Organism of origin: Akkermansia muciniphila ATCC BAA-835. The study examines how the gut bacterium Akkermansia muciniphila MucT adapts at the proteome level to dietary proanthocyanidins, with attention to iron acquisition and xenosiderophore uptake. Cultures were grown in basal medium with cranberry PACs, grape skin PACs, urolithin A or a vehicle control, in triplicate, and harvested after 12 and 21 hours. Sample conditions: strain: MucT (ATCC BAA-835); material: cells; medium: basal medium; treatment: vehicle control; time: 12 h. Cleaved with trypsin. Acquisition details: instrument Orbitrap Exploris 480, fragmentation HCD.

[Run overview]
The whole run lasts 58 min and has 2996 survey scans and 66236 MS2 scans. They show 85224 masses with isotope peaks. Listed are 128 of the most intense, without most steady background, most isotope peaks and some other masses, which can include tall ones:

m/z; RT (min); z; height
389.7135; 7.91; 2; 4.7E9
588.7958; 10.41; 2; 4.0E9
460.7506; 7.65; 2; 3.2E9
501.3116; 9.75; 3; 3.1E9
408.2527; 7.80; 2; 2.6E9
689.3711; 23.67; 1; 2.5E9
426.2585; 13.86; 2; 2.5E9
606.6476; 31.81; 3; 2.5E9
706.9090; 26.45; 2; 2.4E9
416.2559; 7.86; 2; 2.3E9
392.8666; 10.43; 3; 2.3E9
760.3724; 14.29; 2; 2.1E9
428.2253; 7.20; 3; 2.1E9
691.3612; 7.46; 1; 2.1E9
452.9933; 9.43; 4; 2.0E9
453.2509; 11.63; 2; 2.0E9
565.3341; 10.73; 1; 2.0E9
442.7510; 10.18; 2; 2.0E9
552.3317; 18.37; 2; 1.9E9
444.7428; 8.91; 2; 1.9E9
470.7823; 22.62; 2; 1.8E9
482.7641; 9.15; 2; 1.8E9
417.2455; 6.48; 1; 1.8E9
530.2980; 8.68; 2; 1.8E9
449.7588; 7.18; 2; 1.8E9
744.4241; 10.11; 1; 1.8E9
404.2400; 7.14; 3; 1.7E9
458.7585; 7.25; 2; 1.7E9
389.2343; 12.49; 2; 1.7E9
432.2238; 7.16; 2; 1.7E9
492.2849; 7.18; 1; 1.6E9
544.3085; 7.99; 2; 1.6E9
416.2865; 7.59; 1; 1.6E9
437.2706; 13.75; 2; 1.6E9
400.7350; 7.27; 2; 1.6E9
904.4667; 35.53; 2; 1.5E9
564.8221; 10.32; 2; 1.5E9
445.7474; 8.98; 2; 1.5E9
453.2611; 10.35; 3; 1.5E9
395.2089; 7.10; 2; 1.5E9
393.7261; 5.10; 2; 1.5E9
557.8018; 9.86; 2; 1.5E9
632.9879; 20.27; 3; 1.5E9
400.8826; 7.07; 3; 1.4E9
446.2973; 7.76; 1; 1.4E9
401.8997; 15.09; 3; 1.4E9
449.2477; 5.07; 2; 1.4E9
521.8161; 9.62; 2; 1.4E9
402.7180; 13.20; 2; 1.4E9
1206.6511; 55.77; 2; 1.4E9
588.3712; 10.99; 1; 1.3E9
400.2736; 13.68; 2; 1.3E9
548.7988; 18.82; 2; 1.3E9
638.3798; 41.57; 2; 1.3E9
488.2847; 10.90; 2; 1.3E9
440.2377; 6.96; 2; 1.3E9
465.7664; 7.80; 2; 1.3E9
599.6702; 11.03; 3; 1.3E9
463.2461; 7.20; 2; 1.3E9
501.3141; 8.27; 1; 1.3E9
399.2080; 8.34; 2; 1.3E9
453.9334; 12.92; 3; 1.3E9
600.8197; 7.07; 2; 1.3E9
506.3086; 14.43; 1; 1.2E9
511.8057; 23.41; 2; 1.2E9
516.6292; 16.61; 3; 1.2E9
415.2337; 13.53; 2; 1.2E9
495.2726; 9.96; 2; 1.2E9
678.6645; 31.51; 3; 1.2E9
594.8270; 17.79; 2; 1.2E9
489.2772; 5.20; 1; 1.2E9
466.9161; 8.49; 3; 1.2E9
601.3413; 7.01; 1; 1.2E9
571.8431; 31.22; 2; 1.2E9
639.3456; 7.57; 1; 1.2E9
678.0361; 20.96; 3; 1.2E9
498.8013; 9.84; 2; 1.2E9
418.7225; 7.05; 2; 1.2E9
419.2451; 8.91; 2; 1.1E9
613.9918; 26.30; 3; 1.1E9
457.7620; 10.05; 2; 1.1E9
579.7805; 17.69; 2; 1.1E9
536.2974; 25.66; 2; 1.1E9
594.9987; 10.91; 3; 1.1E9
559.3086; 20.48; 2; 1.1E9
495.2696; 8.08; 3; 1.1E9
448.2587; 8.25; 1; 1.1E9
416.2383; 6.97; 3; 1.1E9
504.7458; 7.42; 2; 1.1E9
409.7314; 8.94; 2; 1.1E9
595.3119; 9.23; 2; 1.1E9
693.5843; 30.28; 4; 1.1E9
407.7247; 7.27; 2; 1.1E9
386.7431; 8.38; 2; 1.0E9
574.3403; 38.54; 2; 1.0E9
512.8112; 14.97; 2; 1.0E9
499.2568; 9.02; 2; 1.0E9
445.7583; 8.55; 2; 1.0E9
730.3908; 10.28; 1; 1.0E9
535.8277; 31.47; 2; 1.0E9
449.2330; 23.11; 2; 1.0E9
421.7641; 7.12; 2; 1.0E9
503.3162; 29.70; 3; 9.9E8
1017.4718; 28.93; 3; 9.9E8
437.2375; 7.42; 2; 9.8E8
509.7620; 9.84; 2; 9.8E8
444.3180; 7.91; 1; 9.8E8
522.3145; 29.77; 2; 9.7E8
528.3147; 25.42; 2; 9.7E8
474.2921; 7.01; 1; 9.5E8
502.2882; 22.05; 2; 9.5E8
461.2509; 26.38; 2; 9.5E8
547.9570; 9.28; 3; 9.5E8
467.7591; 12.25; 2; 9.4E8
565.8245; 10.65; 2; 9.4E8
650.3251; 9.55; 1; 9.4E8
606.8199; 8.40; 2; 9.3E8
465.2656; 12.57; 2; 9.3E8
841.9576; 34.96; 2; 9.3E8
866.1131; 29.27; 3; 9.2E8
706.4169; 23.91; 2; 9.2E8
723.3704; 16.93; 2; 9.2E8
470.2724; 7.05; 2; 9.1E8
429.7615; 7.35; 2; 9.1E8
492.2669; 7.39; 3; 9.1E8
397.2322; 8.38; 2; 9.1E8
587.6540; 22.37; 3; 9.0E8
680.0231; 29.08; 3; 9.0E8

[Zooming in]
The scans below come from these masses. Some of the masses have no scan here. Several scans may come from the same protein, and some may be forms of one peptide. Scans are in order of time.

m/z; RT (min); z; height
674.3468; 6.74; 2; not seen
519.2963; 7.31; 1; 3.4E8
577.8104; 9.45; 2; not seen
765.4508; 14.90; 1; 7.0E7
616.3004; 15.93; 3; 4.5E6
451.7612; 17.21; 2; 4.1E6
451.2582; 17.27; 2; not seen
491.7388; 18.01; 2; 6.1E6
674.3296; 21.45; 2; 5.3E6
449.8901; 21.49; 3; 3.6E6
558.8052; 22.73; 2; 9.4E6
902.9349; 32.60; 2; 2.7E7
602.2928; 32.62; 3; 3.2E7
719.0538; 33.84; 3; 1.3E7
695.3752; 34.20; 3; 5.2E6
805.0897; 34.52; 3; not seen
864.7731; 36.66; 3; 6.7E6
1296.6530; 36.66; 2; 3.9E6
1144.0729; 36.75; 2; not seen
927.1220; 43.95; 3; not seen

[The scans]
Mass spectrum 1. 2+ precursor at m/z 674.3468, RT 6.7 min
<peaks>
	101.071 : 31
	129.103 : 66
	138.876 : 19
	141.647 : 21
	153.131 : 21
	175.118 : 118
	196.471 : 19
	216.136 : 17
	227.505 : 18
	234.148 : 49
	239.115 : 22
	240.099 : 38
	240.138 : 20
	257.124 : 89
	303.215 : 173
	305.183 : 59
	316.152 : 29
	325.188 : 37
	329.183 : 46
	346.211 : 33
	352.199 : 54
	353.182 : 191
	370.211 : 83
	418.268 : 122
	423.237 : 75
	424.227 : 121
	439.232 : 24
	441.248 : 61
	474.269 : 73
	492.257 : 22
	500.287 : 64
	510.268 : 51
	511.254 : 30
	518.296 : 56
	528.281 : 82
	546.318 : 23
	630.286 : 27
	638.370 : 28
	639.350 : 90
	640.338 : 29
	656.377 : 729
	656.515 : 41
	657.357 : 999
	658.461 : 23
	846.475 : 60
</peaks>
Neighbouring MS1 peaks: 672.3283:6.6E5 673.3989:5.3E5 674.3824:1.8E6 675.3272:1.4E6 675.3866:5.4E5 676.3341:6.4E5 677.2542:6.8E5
Labelled peaks: -
Top hit: none found

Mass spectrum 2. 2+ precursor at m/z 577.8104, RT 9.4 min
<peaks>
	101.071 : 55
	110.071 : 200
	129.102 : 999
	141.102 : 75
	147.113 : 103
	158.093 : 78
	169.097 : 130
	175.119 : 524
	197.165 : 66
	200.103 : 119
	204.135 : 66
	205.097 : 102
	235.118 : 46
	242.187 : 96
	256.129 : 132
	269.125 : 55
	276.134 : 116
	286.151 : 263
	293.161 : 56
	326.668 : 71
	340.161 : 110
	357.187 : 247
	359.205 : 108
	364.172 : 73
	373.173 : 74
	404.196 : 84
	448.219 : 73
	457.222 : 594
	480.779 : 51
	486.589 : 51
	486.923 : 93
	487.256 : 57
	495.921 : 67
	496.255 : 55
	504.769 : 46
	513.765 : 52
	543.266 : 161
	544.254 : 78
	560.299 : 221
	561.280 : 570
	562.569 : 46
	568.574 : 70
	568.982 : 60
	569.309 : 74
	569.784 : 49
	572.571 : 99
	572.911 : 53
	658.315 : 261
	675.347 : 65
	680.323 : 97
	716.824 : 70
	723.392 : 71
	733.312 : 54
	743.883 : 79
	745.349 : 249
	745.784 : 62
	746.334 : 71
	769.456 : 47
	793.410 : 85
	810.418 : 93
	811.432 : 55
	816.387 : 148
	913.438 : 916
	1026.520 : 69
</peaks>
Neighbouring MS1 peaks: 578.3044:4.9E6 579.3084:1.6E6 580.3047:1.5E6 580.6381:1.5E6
Labelled peaks: 913.438 = y9, 457.222 = y9 2+, 175.119 = y1, 658.315 = y6, 745.349 = y7, 816.387 = y8, 256.129 = internal-PAS, 359.205 = y3, 242.187 = b2, 158.093 = y1-NH3, 448.219 = y9-H2O 2+, 364.172 = y7-H2O 2+, 1026.520 = y10, 513.765 = y10 2+
Top hit: KLPASPSDSPR
Estimated confidence: 99%
Protein: tRNA dimethylallyltransferase (miaA, B2UPK2)

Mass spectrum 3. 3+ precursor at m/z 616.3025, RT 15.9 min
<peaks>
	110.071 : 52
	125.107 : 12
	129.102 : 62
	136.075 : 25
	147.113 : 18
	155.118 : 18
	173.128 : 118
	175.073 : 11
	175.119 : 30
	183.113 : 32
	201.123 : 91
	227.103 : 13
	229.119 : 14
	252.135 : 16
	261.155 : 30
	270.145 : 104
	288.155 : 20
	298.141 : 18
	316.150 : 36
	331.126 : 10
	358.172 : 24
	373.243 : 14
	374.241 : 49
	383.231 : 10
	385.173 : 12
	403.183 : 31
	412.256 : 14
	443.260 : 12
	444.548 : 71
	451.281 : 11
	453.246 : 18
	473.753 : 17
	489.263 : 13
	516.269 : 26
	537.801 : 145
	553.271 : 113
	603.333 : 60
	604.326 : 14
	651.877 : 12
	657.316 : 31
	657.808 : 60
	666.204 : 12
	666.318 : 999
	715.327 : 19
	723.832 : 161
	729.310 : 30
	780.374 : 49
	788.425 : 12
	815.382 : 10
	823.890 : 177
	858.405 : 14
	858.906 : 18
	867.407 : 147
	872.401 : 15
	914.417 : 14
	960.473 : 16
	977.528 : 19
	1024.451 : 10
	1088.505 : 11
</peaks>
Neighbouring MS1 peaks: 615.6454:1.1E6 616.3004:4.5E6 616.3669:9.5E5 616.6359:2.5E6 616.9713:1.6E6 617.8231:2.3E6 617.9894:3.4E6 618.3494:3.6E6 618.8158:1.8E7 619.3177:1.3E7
Labelled peaks: 666.318 = y13 2+, 823.890 = y16 2+, 723.832 = y14 2+, 867.407 = y17 2+, 173.128 = a2, 553.271 = y11 2+, 270.145 = b3-H2O, 201.123 = b2, 657.808 = y13-NH3 2+, 603.333 = y5, 780.374 = y15 2+, 316.150 = internal-SLD, 183.113 = b2-H2O, 403.183 = internal-SSLD, 657.316 = y13-H2O 2+, 175.119 = y1, 516.269 = b5, 288.155 = b3, 298.141 = internal-SLD-H2O, 858.906 = y17-H2O 2+ iso1, 229.119 = internal-LD, 858.405 = y17-H2O 2+, 227.103 = internal-PE, 1088.505 = y11-NH3, 175.073 = internal-SS, 383.231 = b4-H2O, 815.382 = y16-NH3 2+
Top hit: LSSLDPEGAASTDASNRR
Estimated confidence: 90%
Protein: tRNA dimethylallyltransferase (miaA, B2UPK2)

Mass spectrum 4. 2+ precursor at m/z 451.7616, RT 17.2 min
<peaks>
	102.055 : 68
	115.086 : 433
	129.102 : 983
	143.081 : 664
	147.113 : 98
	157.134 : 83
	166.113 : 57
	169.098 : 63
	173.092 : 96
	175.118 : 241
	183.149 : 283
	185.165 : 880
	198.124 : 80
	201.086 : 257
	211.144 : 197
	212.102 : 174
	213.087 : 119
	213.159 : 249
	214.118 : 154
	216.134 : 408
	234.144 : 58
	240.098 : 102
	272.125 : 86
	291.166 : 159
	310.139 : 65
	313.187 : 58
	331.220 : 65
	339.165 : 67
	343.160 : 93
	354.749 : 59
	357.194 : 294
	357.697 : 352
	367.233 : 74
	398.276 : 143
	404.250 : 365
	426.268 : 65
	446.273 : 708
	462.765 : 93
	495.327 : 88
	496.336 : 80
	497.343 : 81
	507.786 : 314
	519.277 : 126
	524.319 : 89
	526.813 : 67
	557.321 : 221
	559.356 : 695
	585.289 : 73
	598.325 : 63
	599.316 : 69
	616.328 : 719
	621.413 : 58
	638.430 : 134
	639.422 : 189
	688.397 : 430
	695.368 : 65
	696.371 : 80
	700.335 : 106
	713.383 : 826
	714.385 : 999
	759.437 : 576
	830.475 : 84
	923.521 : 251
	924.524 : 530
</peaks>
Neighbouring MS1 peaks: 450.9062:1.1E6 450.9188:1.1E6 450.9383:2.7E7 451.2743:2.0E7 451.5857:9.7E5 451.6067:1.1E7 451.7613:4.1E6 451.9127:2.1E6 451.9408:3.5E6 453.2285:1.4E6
Labelled peaks: 446.273 = y4, 559.356 = y5, 143.081 = b2, 759.437 = y7, 115.086 = a2, 688.397 = y6, 175.118 = y1, 214.118 = b3, 343.160 = b4, 272.125 = internal-AAE, 830.475 = y8, 102.055 = E immonium
Top hit: AAAELGTLR via the M+1 peak
Estimated confidence: 99%
Protein: Membrane-fusion protein-like protein (Amuc_1060, B2UR01)

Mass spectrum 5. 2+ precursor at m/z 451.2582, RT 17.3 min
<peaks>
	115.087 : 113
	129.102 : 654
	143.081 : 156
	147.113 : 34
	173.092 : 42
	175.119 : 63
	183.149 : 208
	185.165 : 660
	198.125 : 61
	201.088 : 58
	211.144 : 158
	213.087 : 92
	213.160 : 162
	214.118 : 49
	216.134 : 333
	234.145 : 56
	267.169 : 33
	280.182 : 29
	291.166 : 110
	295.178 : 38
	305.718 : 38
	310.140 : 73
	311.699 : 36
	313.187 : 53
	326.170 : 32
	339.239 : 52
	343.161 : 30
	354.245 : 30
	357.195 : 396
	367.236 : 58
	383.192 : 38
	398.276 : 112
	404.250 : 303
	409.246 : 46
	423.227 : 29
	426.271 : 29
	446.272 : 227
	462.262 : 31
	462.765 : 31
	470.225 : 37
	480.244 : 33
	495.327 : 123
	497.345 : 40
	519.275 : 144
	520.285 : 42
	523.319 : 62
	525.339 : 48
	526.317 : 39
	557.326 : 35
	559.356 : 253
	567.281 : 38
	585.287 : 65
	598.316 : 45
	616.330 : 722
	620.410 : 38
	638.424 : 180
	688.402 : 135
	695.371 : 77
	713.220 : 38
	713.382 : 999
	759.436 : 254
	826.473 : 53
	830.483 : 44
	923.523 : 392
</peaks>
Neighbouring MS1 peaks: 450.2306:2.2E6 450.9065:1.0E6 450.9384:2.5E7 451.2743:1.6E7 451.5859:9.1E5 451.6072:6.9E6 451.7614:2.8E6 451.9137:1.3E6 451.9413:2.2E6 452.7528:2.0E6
Labelled peaks: 759.436 = y7, 559.356 = y5, 446.272 = y4, 143.081 = b2, 688.402 = y6, 115.087 = a2, 175.119 = y1, 214.118 = b3, 343.161 = b4, 280.182 = y5 2+
Top hit: AAAELGTLR
Estimated confidence: 99%
Protein: Membrane-fusion protein-like protein (Amuc_1060, B2UR01)
Looks chimeric with: LVSKPLPPDLGSK, charge 3, m/z 450.94; its peaks: 147.113 = y1, 213.160 = b2, 234.145 = y2, 291.166 = y3, 404.250 = y4, 519.275 = y5, 525.339 = b5, 616.330 = y6, 638.424 = b6, 713.382 = y7, 923.523 = y9

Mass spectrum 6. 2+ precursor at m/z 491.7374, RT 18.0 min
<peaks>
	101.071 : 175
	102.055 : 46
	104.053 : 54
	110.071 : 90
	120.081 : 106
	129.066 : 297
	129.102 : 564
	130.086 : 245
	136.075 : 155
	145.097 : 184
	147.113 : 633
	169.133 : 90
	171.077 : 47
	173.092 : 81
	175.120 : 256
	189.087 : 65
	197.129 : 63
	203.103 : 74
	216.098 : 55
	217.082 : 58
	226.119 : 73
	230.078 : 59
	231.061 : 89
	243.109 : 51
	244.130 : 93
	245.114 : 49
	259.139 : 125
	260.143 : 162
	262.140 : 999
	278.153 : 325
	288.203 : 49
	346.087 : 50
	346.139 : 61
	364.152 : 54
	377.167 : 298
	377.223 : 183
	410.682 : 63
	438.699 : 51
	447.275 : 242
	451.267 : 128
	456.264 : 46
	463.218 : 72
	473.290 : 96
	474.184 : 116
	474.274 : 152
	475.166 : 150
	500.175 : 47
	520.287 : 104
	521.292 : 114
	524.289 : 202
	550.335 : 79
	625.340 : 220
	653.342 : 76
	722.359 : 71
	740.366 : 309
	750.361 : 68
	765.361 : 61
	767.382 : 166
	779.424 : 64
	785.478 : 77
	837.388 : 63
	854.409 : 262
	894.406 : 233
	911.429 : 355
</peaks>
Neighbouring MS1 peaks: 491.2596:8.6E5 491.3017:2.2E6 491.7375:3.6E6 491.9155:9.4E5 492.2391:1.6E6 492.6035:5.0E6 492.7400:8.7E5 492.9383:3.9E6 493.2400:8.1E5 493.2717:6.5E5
Labelled peaks: 147.113 = y1, 129.102 = y1-H2O, 911.429 = y8, 278.153 = y2, 740.366 = y6, 129.066 = b2, 854.409 = y7, 130.086 = y1-NH3, 894.406 = y8-NH3, 625.340 = y5, 524.289 = y4, 377.223 = y3, 101.071 = a2, 260.143 = y2-H2O, 120.081 = F immonium, 463.218 = internal-DTFV, 722.359 = y6-H2O, 837.388 = y7-NH3, 346.139 = internal-DTF-H2O, 364.152 = internal-DTF, 104.053 = M immonium, 243.109 = b3
Top hit: AGNDTFVMK
Estimated confidence: 99%
Protein: Membrane-fusion protein-like protein (Amuc_1060, B2UR01)

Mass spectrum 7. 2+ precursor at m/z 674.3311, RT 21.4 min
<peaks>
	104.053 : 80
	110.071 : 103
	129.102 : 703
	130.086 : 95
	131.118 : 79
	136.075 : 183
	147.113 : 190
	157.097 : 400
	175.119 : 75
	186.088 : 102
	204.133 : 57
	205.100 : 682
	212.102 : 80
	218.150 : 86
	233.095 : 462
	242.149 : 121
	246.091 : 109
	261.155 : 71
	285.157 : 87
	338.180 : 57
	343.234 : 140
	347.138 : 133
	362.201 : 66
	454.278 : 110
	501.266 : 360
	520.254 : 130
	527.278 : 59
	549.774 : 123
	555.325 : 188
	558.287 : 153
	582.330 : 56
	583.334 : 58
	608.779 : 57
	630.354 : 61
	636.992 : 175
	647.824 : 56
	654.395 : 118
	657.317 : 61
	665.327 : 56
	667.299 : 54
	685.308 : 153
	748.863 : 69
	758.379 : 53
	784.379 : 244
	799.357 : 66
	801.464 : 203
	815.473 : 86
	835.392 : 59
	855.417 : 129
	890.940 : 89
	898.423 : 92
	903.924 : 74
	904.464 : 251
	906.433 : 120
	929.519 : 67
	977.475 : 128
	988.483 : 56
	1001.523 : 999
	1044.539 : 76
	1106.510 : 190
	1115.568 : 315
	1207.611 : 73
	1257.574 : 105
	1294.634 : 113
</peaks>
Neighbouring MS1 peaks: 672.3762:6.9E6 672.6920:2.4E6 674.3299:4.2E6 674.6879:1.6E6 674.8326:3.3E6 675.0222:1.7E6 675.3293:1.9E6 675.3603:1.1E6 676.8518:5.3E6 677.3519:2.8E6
Labelled peaks: 1001.523 = y9, 129.102 = y1-H2O, 205.100 = a2, 233.095 = b2, 501.266 = y9 2+, 1115.568 = y10, 904.464 = y8, 801.464 = y7, 147.113 = y1, 555.325 = y5, 558.287 = y10 2+, 347.138 = b3, 549.774 = y10-NH3 2+, 654.395 = y6, 454.278 = y4, 246.091 = internal-MN, 110.071 = H immonium, 130.086 = y1-NH3, 218.150 = y2, 104.053 = M immonium, 212.102 = internal-NP, 338.180 = internal-VTH, 665.327 = parent-H2O 2+
Top hit: TMNPCFVTHVAK
Estimated confidence: 99%
Protein: Lysine--tRNA ligase (lysS, B2UQ97)
Looks chimeric with: IKGQVAMSYDNGKTWPVK, charge 3, m/z 674.69; its peaks: 343.234 = y3, 815.473 = y7, 929.519 = y8, 1207.611 = y10

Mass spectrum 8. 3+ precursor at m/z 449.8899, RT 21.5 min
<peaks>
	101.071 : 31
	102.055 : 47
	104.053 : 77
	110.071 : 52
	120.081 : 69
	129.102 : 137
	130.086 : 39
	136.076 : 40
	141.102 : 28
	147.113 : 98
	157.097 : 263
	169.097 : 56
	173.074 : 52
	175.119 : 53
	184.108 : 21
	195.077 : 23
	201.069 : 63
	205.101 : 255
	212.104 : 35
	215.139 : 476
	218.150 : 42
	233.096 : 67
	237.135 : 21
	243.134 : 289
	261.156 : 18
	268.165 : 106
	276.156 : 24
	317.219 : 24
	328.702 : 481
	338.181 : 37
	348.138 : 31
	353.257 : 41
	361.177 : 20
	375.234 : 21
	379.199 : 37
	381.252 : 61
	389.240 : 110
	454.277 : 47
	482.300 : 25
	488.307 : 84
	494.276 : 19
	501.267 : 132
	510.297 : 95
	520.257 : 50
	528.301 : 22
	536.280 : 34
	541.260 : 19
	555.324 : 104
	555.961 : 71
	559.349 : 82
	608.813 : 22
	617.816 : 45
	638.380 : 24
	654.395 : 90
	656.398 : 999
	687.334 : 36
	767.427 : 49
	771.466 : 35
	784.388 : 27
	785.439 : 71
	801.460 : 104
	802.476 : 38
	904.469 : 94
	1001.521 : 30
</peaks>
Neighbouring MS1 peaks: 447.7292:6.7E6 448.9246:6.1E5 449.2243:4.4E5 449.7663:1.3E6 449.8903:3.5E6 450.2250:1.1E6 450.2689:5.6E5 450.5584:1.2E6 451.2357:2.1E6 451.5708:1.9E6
The same neutral mass as scan 7, at another charge and at about the same time. Recurring here: that scan's y2, y4, y5, y6, y7, y8, y9 and y9 2+.
Labelled peaks: 205.101 = a2, 129.102 = y1-H2O, 501.267 = y9 2+, 555.324 = y5, 801.460 = y7, 147.113 = y1, 904.469 = y8, 654.395 = y6, 104.053 = M immonium, 120.081 = F immonium, 233.096 = b2, 110.071 = H immonium, 454.277 = y4, 218.150 = y2, 130.086 = y1-NH3, 338.181 = internal-VTH, 348.138 = internal-PCF, 1001.521 = y9, 317.219 = y3
Top hit: TMNPCFVTHVAK
Estimated confidence: 99%
Protein: Lysine--tRNA ligase (lysS, B2UQ97)

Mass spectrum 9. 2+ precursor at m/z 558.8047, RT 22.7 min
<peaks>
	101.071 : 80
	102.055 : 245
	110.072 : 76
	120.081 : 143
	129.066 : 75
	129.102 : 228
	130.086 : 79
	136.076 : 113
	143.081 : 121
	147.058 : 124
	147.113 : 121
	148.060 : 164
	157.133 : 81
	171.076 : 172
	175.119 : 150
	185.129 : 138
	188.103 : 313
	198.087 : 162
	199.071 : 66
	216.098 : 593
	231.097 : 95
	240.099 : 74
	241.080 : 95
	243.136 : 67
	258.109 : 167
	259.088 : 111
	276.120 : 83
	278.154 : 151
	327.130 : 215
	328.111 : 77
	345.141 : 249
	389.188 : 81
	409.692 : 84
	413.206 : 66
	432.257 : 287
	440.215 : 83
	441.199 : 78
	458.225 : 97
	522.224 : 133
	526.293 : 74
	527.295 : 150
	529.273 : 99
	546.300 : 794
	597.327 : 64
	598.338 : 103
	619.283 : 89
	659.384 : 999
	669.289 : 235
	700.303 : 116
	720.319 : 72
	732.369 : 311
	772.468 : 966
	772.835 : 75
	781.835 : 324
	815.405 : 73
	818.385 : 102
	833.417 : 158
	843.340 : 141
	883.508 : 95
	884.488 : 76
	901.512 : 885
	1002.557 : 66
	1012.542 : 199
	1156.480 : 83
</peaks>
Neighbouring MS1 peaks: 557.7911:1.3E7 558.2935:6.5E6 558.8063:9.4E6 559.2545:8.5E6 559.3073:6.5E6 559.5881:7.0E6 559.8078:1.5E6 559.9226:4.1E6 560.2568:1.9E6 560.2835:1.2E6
Labelled peaks: 659.384 = y6, 772.468 = y7, 901.512 = y8, 546.300 = y5, 216.098 = b2, 188.103 = a2, 432.257 = y4, 345.141 = b3, 102.055 = E immonium, 327.130 = b3-H2O, 198.087 = b2-H2O, 175.119 = y1, 529.273 = y5-NH3, 458.225 = b4, 883.508 = y8-H2O, 231.097 = internal-TE, 440.215 = b4-H2O, 441.199 = b4-NH3, 328.111 = b3-NH3, 884.488 = y8-NH3, 243.136 = internal-EL, 1002.557 = y9, 199.071 = b2-NH3
Top hit: NTELLNGSLR
Estimated confidence: 99%
Protein: Membrane-fusion protein-like protein (Amuc_1060, B2UR01)

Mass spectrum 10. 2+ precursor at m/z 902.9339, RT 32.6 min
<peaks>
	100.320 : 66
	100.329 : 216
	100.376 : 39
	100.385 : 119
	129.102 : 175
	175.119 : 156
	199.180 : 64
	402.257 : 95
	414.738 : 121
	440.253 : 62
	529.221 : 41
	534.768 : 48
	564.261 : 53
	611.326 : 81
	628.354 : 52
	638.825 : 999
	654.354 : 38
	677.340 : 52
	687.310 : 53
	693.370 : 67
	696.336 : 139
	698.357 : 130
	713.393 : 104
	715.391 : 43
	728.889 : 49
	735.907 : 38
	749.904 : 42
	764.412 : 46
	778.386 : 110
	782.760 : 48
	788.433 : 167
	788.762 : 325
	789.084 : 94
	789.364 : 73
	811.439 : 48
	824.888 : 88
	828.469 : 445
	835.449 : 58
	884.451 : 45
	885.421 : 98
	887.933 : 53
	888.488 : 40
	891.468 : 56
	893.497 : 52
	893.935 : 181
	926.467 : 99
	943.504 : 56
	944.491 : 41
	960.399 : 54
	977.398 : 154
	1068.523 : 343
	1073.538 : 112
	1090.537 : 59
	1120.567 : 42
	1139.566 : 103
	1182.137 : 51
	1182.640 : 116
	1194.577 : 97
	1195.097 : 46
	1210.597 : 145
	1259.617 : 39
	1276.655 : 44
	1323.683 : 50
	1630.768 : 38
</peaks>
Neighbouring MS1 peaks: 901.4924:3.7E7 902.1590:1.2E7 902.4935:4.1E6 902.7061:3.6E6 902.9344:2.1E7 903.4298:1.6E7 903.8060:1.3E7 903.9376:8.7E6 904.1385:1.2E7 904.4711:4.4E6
Labelled peaks: 638.825 = y10 2+, 828.469 = y7, 893.935 = parent-H2O 2+, 129.102 = a2, 175.119 = y1, 977.398 = b9, 696.336 = y11 2+, 698.357 = y6-NH3, 1073.538 = y9-NH3, 926.467 = y8-NH3, 402.257 = y3, 824.888 = y14 2+, 611.326 = y5-NH3, 789.364 = y13 2+, 943.504 = y8, 628.354 = y5, 811.439 = y7-NH3, 1276.655 = y10, 715.391 = y6, 529.221 = b6, 1259.617 = y10-NH3, 1630.768 = b15
Top hit: GVAGEDWFDISPEARR
Estimated confidence: 99%
Protein: Lysine--tRNA ligase (lysS, B2UQ97)
Looks chimeric with: AGRTDVLKVMNEAIAAPAQMSPNAPR, charge 3, m/z 903.47; its peaks: 713.393 = b7, 1068.523 = y10, 1139.566 = y11, 1210.597 = y12, 1323.683 = y13

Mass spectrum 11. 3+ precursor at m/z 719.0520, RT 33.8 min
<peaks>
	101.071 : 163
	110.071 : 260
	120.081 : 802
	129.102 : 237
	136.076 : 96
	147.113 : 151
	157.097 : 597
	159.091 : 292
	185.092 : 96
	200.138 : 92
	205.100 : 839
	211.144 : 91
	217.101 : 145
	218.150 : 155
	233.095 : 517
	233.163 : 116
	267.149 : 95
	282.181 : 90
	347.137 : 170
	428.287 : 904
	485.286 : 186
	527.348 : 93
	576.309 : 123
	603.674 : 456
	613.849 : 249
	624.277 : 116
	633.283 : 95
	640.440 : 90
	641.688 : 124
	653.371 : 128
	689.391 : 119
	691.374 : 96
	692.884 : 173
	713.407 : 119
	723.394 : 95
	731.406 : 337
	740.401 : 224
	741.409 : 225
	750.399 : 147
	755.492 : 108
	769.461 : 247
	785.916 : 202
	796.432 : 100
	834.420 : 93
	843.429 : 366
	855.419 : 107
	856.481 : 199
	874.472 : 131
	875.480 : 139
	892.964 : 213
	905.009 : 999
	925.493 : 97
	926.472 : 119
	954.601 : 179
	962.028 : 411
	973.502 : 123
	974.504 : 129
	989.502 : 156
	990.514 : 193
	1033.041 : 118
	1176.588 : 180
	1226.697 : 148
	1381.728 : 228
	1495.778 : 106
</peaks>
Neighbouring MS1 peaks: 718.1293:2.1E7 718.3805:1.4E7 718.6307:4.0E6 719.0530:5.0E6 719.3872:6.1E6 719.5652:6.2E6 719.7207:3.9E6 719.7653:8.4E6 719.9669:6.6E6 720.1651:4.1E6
Against scan 8, the neutral mass is about 807.49 Da heavier. Shared peaks include that scan's b2, y1 and y2. Moved by the same mass, divided by the ion's charge: scan 8's y9 2+ to 905.009 (y16 2+ here).
Labelled peaks: 905.009 = y16 2+, 428.287 = y4, 205.100 = a2, 120.081 = F immonium, 233.095 = b2, 603.674 = y16 3+, 962.028 = y17 2+, 110.071 = H immonium, 769.461 = y14 2+, 129.102 = y1-H2O, 856.481 = y15 2+, 954.601 = y9, 347.137 = b3, 218.150 = y2, 147.113 = y1, 641.688 = y17 3+, 200.138 = y2-H2O, 211.144 = internal-PL, 282.181 = internal-PLA, 640.440 = y6
Top hit: TMNPC[+71.0371]FVTHVAKDLVPLAK
Estimated confidence: 90%
Protein: Lysine--tRNA ligase (lysS, B2UQ97)

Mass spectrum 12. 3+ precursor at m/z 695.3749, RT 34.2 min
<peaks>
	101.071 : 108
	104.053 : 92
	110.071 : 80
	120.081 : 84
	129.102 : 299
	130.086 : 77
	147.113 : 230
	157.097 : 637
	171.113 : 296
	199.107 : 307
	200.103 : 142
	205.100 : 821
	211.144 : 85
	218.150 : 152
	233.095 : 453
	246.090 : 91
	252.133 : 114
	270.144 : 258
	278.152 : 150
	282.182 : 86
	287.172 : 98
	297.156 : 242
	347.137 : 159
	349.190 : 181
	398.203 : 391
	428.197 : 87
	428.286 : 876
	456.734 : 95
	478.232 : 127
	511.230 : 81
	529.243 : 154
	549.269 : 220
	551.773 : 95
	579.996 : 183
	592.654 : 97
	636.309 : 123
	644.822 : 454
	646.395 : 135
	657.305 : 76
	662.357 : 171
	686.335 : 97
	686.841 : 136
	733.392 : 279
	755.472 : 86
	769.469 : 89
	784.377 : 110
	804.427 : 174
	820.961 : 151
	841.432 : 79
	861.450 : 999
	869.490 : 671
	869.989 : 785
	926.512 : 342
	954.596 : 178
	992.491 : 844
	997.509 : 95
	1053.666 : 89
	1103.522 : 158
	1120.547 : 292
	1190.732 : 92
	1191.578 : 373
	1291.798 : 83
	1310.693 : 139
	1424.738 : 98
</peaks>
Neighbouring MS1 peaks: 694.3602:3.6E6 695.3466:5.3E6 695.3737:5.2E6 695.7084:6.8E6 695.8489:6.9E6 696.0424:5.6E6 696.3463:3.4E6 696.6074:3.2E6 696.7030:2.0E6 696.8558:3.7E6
Compared with scan 11, the neutral mass is about 71.03 Da lighter. Shared peaks include that scan's b2, b3, y1, y2, y4, y9 and y14 2+. Shifted by that mass, divided by the ion's charge: scan 11's y15 2+ to 820.961, y16 2+ to 869.490, y16 3+ to 579.996, y17 2+ to 926.512.
Labelled peaks: 428.286 = y4, 205.100 = a2, 869.989 = y16 2+ iso1, 869.490 = y16 2+, 233.095 = b2, 926.512 = y17 2+, 129.102 = y1-H2O, 147.113 = y1, 579.996 = y16 3+, 954.596 = y9, 347.137 = b3, 218.150 = y2, 820.961 = y15 2+, 646.395 = y12 2+, 1190.732 = y11, 104.053 = M immonium, 1053.666 = y10, 769.469 = y14 2+, 755.472 = y7, 282.182 = internal-PLA, 120.081 = F immonium, 1291.798 = y12, 110.071 = H immonium, 130.086 = y1-NH3
Top hit: TMNPCFVTHVAKDLVPLAK
Estimated confidence: 99%
Protein: Lysine--tRNA ligase (lysS, B2UQ97)
Looks chimeric with: TPAQMGAALAEAMK, charge 2, m/z 695.34; its peaks: 199.107 = b2, 270.144 = b3, 278.152 = y2, 349.190 = y3, 398.203 = b4, 478.232 = y4, 529.243 = b5, 549.269 = y5, 657.305 = b7, 662.357 = y6, 733.392 = y7, 804.427 = y8, 861.450 = y9, 992.491 = y10, 1120.547 = y11

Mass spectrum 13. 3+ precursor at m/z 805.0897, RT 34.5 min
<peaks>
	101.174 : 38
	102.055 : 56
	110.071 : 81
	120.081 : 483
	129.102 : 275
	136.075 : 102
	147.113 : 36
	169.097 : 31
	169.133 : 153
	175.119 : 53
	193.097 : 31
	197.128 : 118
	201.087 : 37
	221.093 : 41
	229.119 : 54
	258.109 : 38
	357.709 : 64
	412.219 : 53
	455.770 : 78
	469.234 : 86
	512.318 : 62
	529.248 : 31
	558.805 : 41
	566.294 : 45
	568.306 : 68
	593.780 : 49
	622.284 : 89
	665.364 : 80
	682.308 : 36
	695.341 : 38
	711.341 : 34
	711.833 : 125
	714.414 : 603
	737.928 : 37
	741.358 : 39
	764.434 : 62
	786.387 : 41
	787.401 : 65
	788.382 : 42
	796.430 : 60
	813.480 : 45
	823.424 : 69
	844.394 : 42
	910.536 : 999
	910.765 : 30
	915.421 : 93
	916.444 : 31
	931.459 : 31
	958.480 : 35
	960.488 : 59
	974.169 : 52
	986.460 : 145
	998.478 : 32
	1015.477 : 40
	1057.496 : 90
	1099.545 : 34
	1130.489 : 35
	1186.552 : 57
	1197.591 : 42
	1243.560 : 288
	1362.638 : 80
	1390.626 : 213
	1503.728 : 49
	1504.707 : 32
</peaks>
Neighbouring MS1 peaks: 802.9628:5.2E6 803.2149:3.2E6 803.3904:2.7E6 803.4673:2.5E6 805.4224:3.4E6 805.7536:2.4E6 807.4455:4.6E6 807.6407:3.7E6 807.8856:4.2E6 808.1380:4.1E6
Labelled peaks: 910.536 = y9, 714.414 = y7, 120.081 = F immonium, 1243.560 = b12, 129.102 = y1-H2O, 1390.626 = b13, 169.133 = internal-PV-CO, 986.460 = b9, 197.128 = internal-PV, 136.075 = Y immonium, 915.421 = b8, 1057.496 = b10, 622.284 = b12 2+, 110.071 = H immonium, 1362.638 = a13, 455.770 = y9 2+, 568.306 = internal-PNSAVV, 357.709 = y7 2+, 512.318 = y10 2+, 1186.552 = b11, 102.055 = E immonium, 229.119 = b2, 593.780 = b11 2+, 1503.728 = b14, 566.294 = internal-PVPNSA, 813.480 = y8, 844.394 = b7, 258.109 = internal-DAA, 201.087 = internal-AE, 147.113 = y1, 711.341 = b6-H2O, 529.248 = b10 2+
Top hit: LDLYSHDAAAEGFIPVPNSAVVK
Estimated confidence: 99%
Protein: Membrane-fusion protein-like protein (Amuc_1060, B2UR01)

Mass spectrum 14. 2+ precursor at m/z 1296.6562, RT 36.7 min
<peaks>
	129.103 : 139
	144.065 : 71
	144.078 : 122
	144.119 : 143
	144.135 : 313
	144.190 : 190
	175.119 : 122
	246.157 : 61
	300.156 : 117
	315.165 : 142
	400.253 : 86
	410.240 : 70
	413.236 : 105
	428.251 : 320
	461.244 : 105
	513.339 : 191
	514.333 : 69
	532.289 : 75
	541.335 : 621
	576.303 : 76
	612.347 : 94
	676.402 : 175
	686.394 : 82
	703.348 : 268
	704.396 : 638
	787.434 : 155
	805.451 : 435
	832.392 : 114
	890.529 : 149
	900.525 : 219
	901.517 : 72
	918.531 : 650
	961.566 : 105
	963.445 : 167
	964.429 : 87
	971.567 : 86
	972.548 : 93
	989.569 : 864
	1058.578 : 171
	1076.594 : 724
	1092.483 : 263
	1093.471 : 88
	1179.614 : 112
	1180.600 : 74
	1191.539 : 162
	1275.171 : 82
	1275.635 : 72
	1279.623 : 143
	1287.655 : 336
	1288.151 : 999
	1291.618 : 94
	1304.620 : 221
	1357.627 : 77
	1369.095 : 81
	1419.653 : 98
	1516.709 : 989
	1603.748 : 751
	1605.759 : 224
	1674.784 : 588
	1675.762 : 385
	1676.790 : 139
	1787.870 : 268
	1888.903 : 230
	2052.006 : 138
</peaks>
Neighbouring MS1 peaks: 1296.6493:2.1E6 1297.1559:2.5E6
Labelled peaks: 1288.151 = parent-NH3 2+, 1516.709 = y14, 989.569 = b9, 1603.748 = y15, 1076.594 = b10, 918.531 = b8, 704.396 = b6, 541.335 = b5, 1674.784 = y16, 805.451 = b7, 1287.655 = parent-H2O 2+, 428.251 = b4, 1787.870 = y17, 703.348 = y7, 1092.483 = y10, 1888.903 = y18, 1304.620 = y12, 900.525 = b8-H2O, 513.339 = a5, 676.402 = a6, 1058.578 = b10-H2O, 963.445 = y9, 1191.539 = y11, 787.434 = b7-H2O, 890.529 = a8, 315.165 = b3, 2052.006 = y19, 175.119 = y1, 300.156 = internal-GEL, 832.392 = y8, 461.244 = y4, 961.566 = a9, 1419.653 = y13, 972.548 = b9-NH3, 971.567 = b9-H2O, 400.253 = a4, 686.394 = b6-H2O, 532.289 = y5, 901.517 = b8-NH3, 410.240 = b4-H2O, 246.157 = y2
Top hit: KGELLYTLASPDIVEMEGNASQAR
Estimated confidence: 99%
Protein: Membrane-fusion protein-like protein (Amuc_1060, B2UR01)

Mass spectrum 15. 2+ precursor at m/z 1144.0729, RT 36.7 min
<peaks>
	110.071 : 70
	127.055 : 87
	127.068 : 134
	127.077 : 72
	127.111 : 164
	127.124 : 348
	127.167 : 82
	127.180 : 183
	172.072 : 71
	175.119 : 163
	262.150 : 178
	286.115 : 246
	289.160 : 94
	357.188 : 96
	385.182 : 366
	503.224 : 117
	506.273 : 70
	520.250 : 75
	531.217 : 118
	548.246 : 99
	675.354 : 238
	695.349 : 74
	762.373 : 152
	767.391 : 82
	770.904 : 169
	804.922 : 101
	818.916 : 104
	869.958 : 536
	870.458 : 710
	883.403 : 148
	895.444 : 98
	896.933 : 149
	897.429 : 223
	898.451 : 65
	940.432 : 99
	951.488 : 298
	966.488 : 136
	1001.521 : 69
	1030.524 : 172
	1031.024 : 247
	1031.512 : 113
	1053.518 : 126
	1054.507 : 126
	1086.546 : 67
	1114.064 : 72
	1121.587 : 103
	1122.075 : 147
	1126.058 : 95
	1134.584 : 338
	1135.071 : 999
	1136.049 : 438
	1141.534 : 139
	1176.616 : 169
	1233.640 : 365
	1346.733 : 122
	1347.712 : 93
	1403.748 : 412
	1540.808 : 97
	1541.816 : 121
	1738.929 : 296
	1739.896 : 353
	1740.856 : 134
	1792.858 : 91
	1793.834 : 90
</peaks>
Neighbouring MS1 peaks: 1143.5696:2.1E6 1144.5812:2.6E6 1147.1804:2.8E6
Labelled peaks: 1135.071 = parent-NH3 2+, 870.458 = y16 2+ iso1, 869.958 = y16 2+, 1403.748 = y13, 385.182 = b4, 1233.640 = y11, 1134.584 = parent-H2O 2+, 951.488 = y17 2+, 1738.929 = y16, 286.115 = b3, 1176.616 = y10, 770.904 = y14 2+, 175.119 = y1, 883.403 = b8, 966.488 = y8, 1053.518 = b10, 1346.733 = y12, 1541.816 = y14 iso1, 531.217 = b5-NH3, 940.432 = b9, 548.246 = b5, 895.444 = y7, 1540.808 = y14, 357.188 = a4, 767.391 = y6, 520.250 = a5, 172.072 = b2, 506.273 = internal-PTHGL, 110.071 = H immonium, 1086.546 = y20 2+
Top hit: NGNVYPTHGLGPIAQYMNLAR via the M+1 peak
Estimated confidence: 90%
Protein: Glycosyl hydrolase family 109 protein 1 (Amuc_0017, B2UL75)

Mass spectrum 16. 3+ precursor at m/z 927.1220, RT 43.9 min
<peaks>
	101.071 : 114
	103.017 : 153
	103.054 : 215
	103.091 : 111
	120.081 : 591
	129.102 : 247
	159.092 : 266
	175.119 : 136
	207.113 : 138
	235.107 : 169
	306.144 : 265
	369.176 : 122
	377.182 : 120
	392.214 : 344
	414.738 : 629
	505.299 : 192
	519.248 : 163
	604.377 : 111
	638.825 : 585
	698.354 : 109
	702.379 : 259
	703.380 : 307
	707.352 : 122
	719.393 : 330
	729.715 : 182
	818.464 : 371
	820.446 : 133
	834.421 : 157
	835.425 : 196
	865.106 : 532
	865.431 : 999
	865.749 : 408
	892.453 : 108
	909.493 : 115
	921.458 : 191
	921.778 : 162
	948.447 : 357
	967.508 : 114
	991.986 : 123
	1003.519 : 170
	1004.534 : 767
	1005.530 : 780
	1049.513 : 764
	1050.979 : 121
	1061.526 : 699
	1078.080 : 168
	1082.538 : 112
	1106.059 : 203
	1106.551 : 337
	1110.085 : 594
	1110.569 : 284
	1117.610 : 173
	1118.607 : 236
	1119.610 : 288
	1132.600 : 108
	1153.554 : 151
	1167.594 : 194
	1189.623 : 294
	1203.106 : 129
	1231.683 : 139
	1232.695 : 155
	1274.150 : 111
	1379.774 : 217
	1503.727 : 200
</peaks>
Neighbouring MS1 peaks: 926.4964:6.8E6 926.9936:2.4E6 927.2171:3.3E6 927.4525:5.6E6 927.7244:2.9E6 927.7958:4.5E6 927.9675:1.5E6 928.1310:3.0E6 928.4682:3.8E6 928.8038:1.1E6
Compared with scan 10, this peptide measures about 974.49 Da heavier. Recurring here: that scan's y1 and y10 2+. Moved by the same mass: scan 10's b6 to 1503.727 (b14 here).
Labelled peaks: 865.431 = y15-H2O 2+, 414.738 = y7 2+, 120.081 = F immonium, 638.825 = y10 2+, 159.092 = W immonium, 1503.727 = b14, 921.458 = parent-NH3 3+, 175.119 = y1, 101.071 = Q immonium, 698.354 = y6-NH3
Top hit: ADYQDLIRGVAGEDWFDISPEARR
Estimated confidence: 60%
Lower-ranked matches: other - 40%
Protein: Lysine--tRNA ligase (lysS, B2UQ97), if the peptide is right
Looks chimeric with: EFRVEASELPAEGAKDPGVDLFSAGQWVDVIGTSK, charge 4, m/z 926.97; its peaks: 392.214 = y4, 505.299 = y5, 719.393 = y7, 818.464 = y8, 948.447 = b8, 1004.534 = y9, 1061.526 = b9, 1132.600 = y10, 1189.623 = y11

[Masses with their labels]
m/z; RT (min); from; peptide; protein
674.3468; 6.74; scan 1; unlabelled; -
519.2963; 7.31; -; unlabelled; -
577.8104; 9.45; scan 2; KLPASPSDSPR; miaA
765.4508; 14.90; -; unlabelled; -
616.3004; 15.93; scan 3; LSSLDPEGAASTDASNRR; miaA
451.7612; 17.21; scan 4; AAAELGTLR via the M+1 peak; Membrane-fusion protein-like protein (B2UR01)
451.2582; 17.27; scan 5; AAAELGTLR; Membrane-fusion protein-like protein (B2UR01)
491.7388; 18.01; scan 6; AGNDTFVMK; Membrane-fusion protein-like protein (B2UR01)
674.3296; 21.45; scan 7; TMNPCFVTHVAK; lysS
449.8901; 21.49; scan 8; TMNPCFVTHVAK; lysS
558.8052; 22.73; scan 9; NTELLNGSLR; Membrane-fusion protein-like protein (B2UR01)
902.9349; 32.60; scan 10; GVAGEDWFDISPEARR; lysS
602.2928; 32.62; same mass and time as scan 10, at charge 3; GVAGEDWFDISPEARR; lysS
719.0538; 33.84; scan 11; TMNPC[+71.0371]FVTHVAKDLVPLAK; lysS
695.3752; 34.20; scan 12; TMNPCFVTHVAKDLVPLAK; lysS
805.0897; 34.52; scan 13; LDLYSHDAAAEGFIPVPNSAVVK; Membrane-fusion protein-like protein (B2UR01)
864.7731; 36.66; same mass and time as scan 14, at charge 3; KGELLYTLASPDIVEMEGNASQAR; Membrane-fusion protein-like protein (B2UR01)
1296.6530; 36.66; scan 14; KGELLYTLASPDIVEMEGNASQAR; Membrane-fusion protein-like protein (B2UR01)
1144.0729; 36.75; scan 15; NGNVYPTHGLGPIAQYMNLAR via the M+1 peak; Amuc_0017
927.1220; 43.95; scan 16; ADYQDLIRGVAGEDWFDISPEARR (uncertain); lysS, if the peptide is right

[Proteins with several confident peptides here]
- Scans 2 and 3: 2 peptides of tRNA dimethylallyltransferase (miaA, B2UPK2). These scans cover residues 135-152 and 272-282 of its 294 residues.
- Scans 4, 5, 6, 9, 13 and 14: 5 peptides of Membrane-fusion protein-like protein (Amuc_1060, B2UR01). These scans cover residues 177-200, 206-214, 331-340, 373-395 and 406-414 of its 474 residues.
- Scans 7, 8, 10, 11 and 12: 3 peptides of Lysine--tRNA ligase (lysS, B2UQ97). These scans cover residues 330-345 and 377-395 of its 493 residues. Scan 16 may belong here too.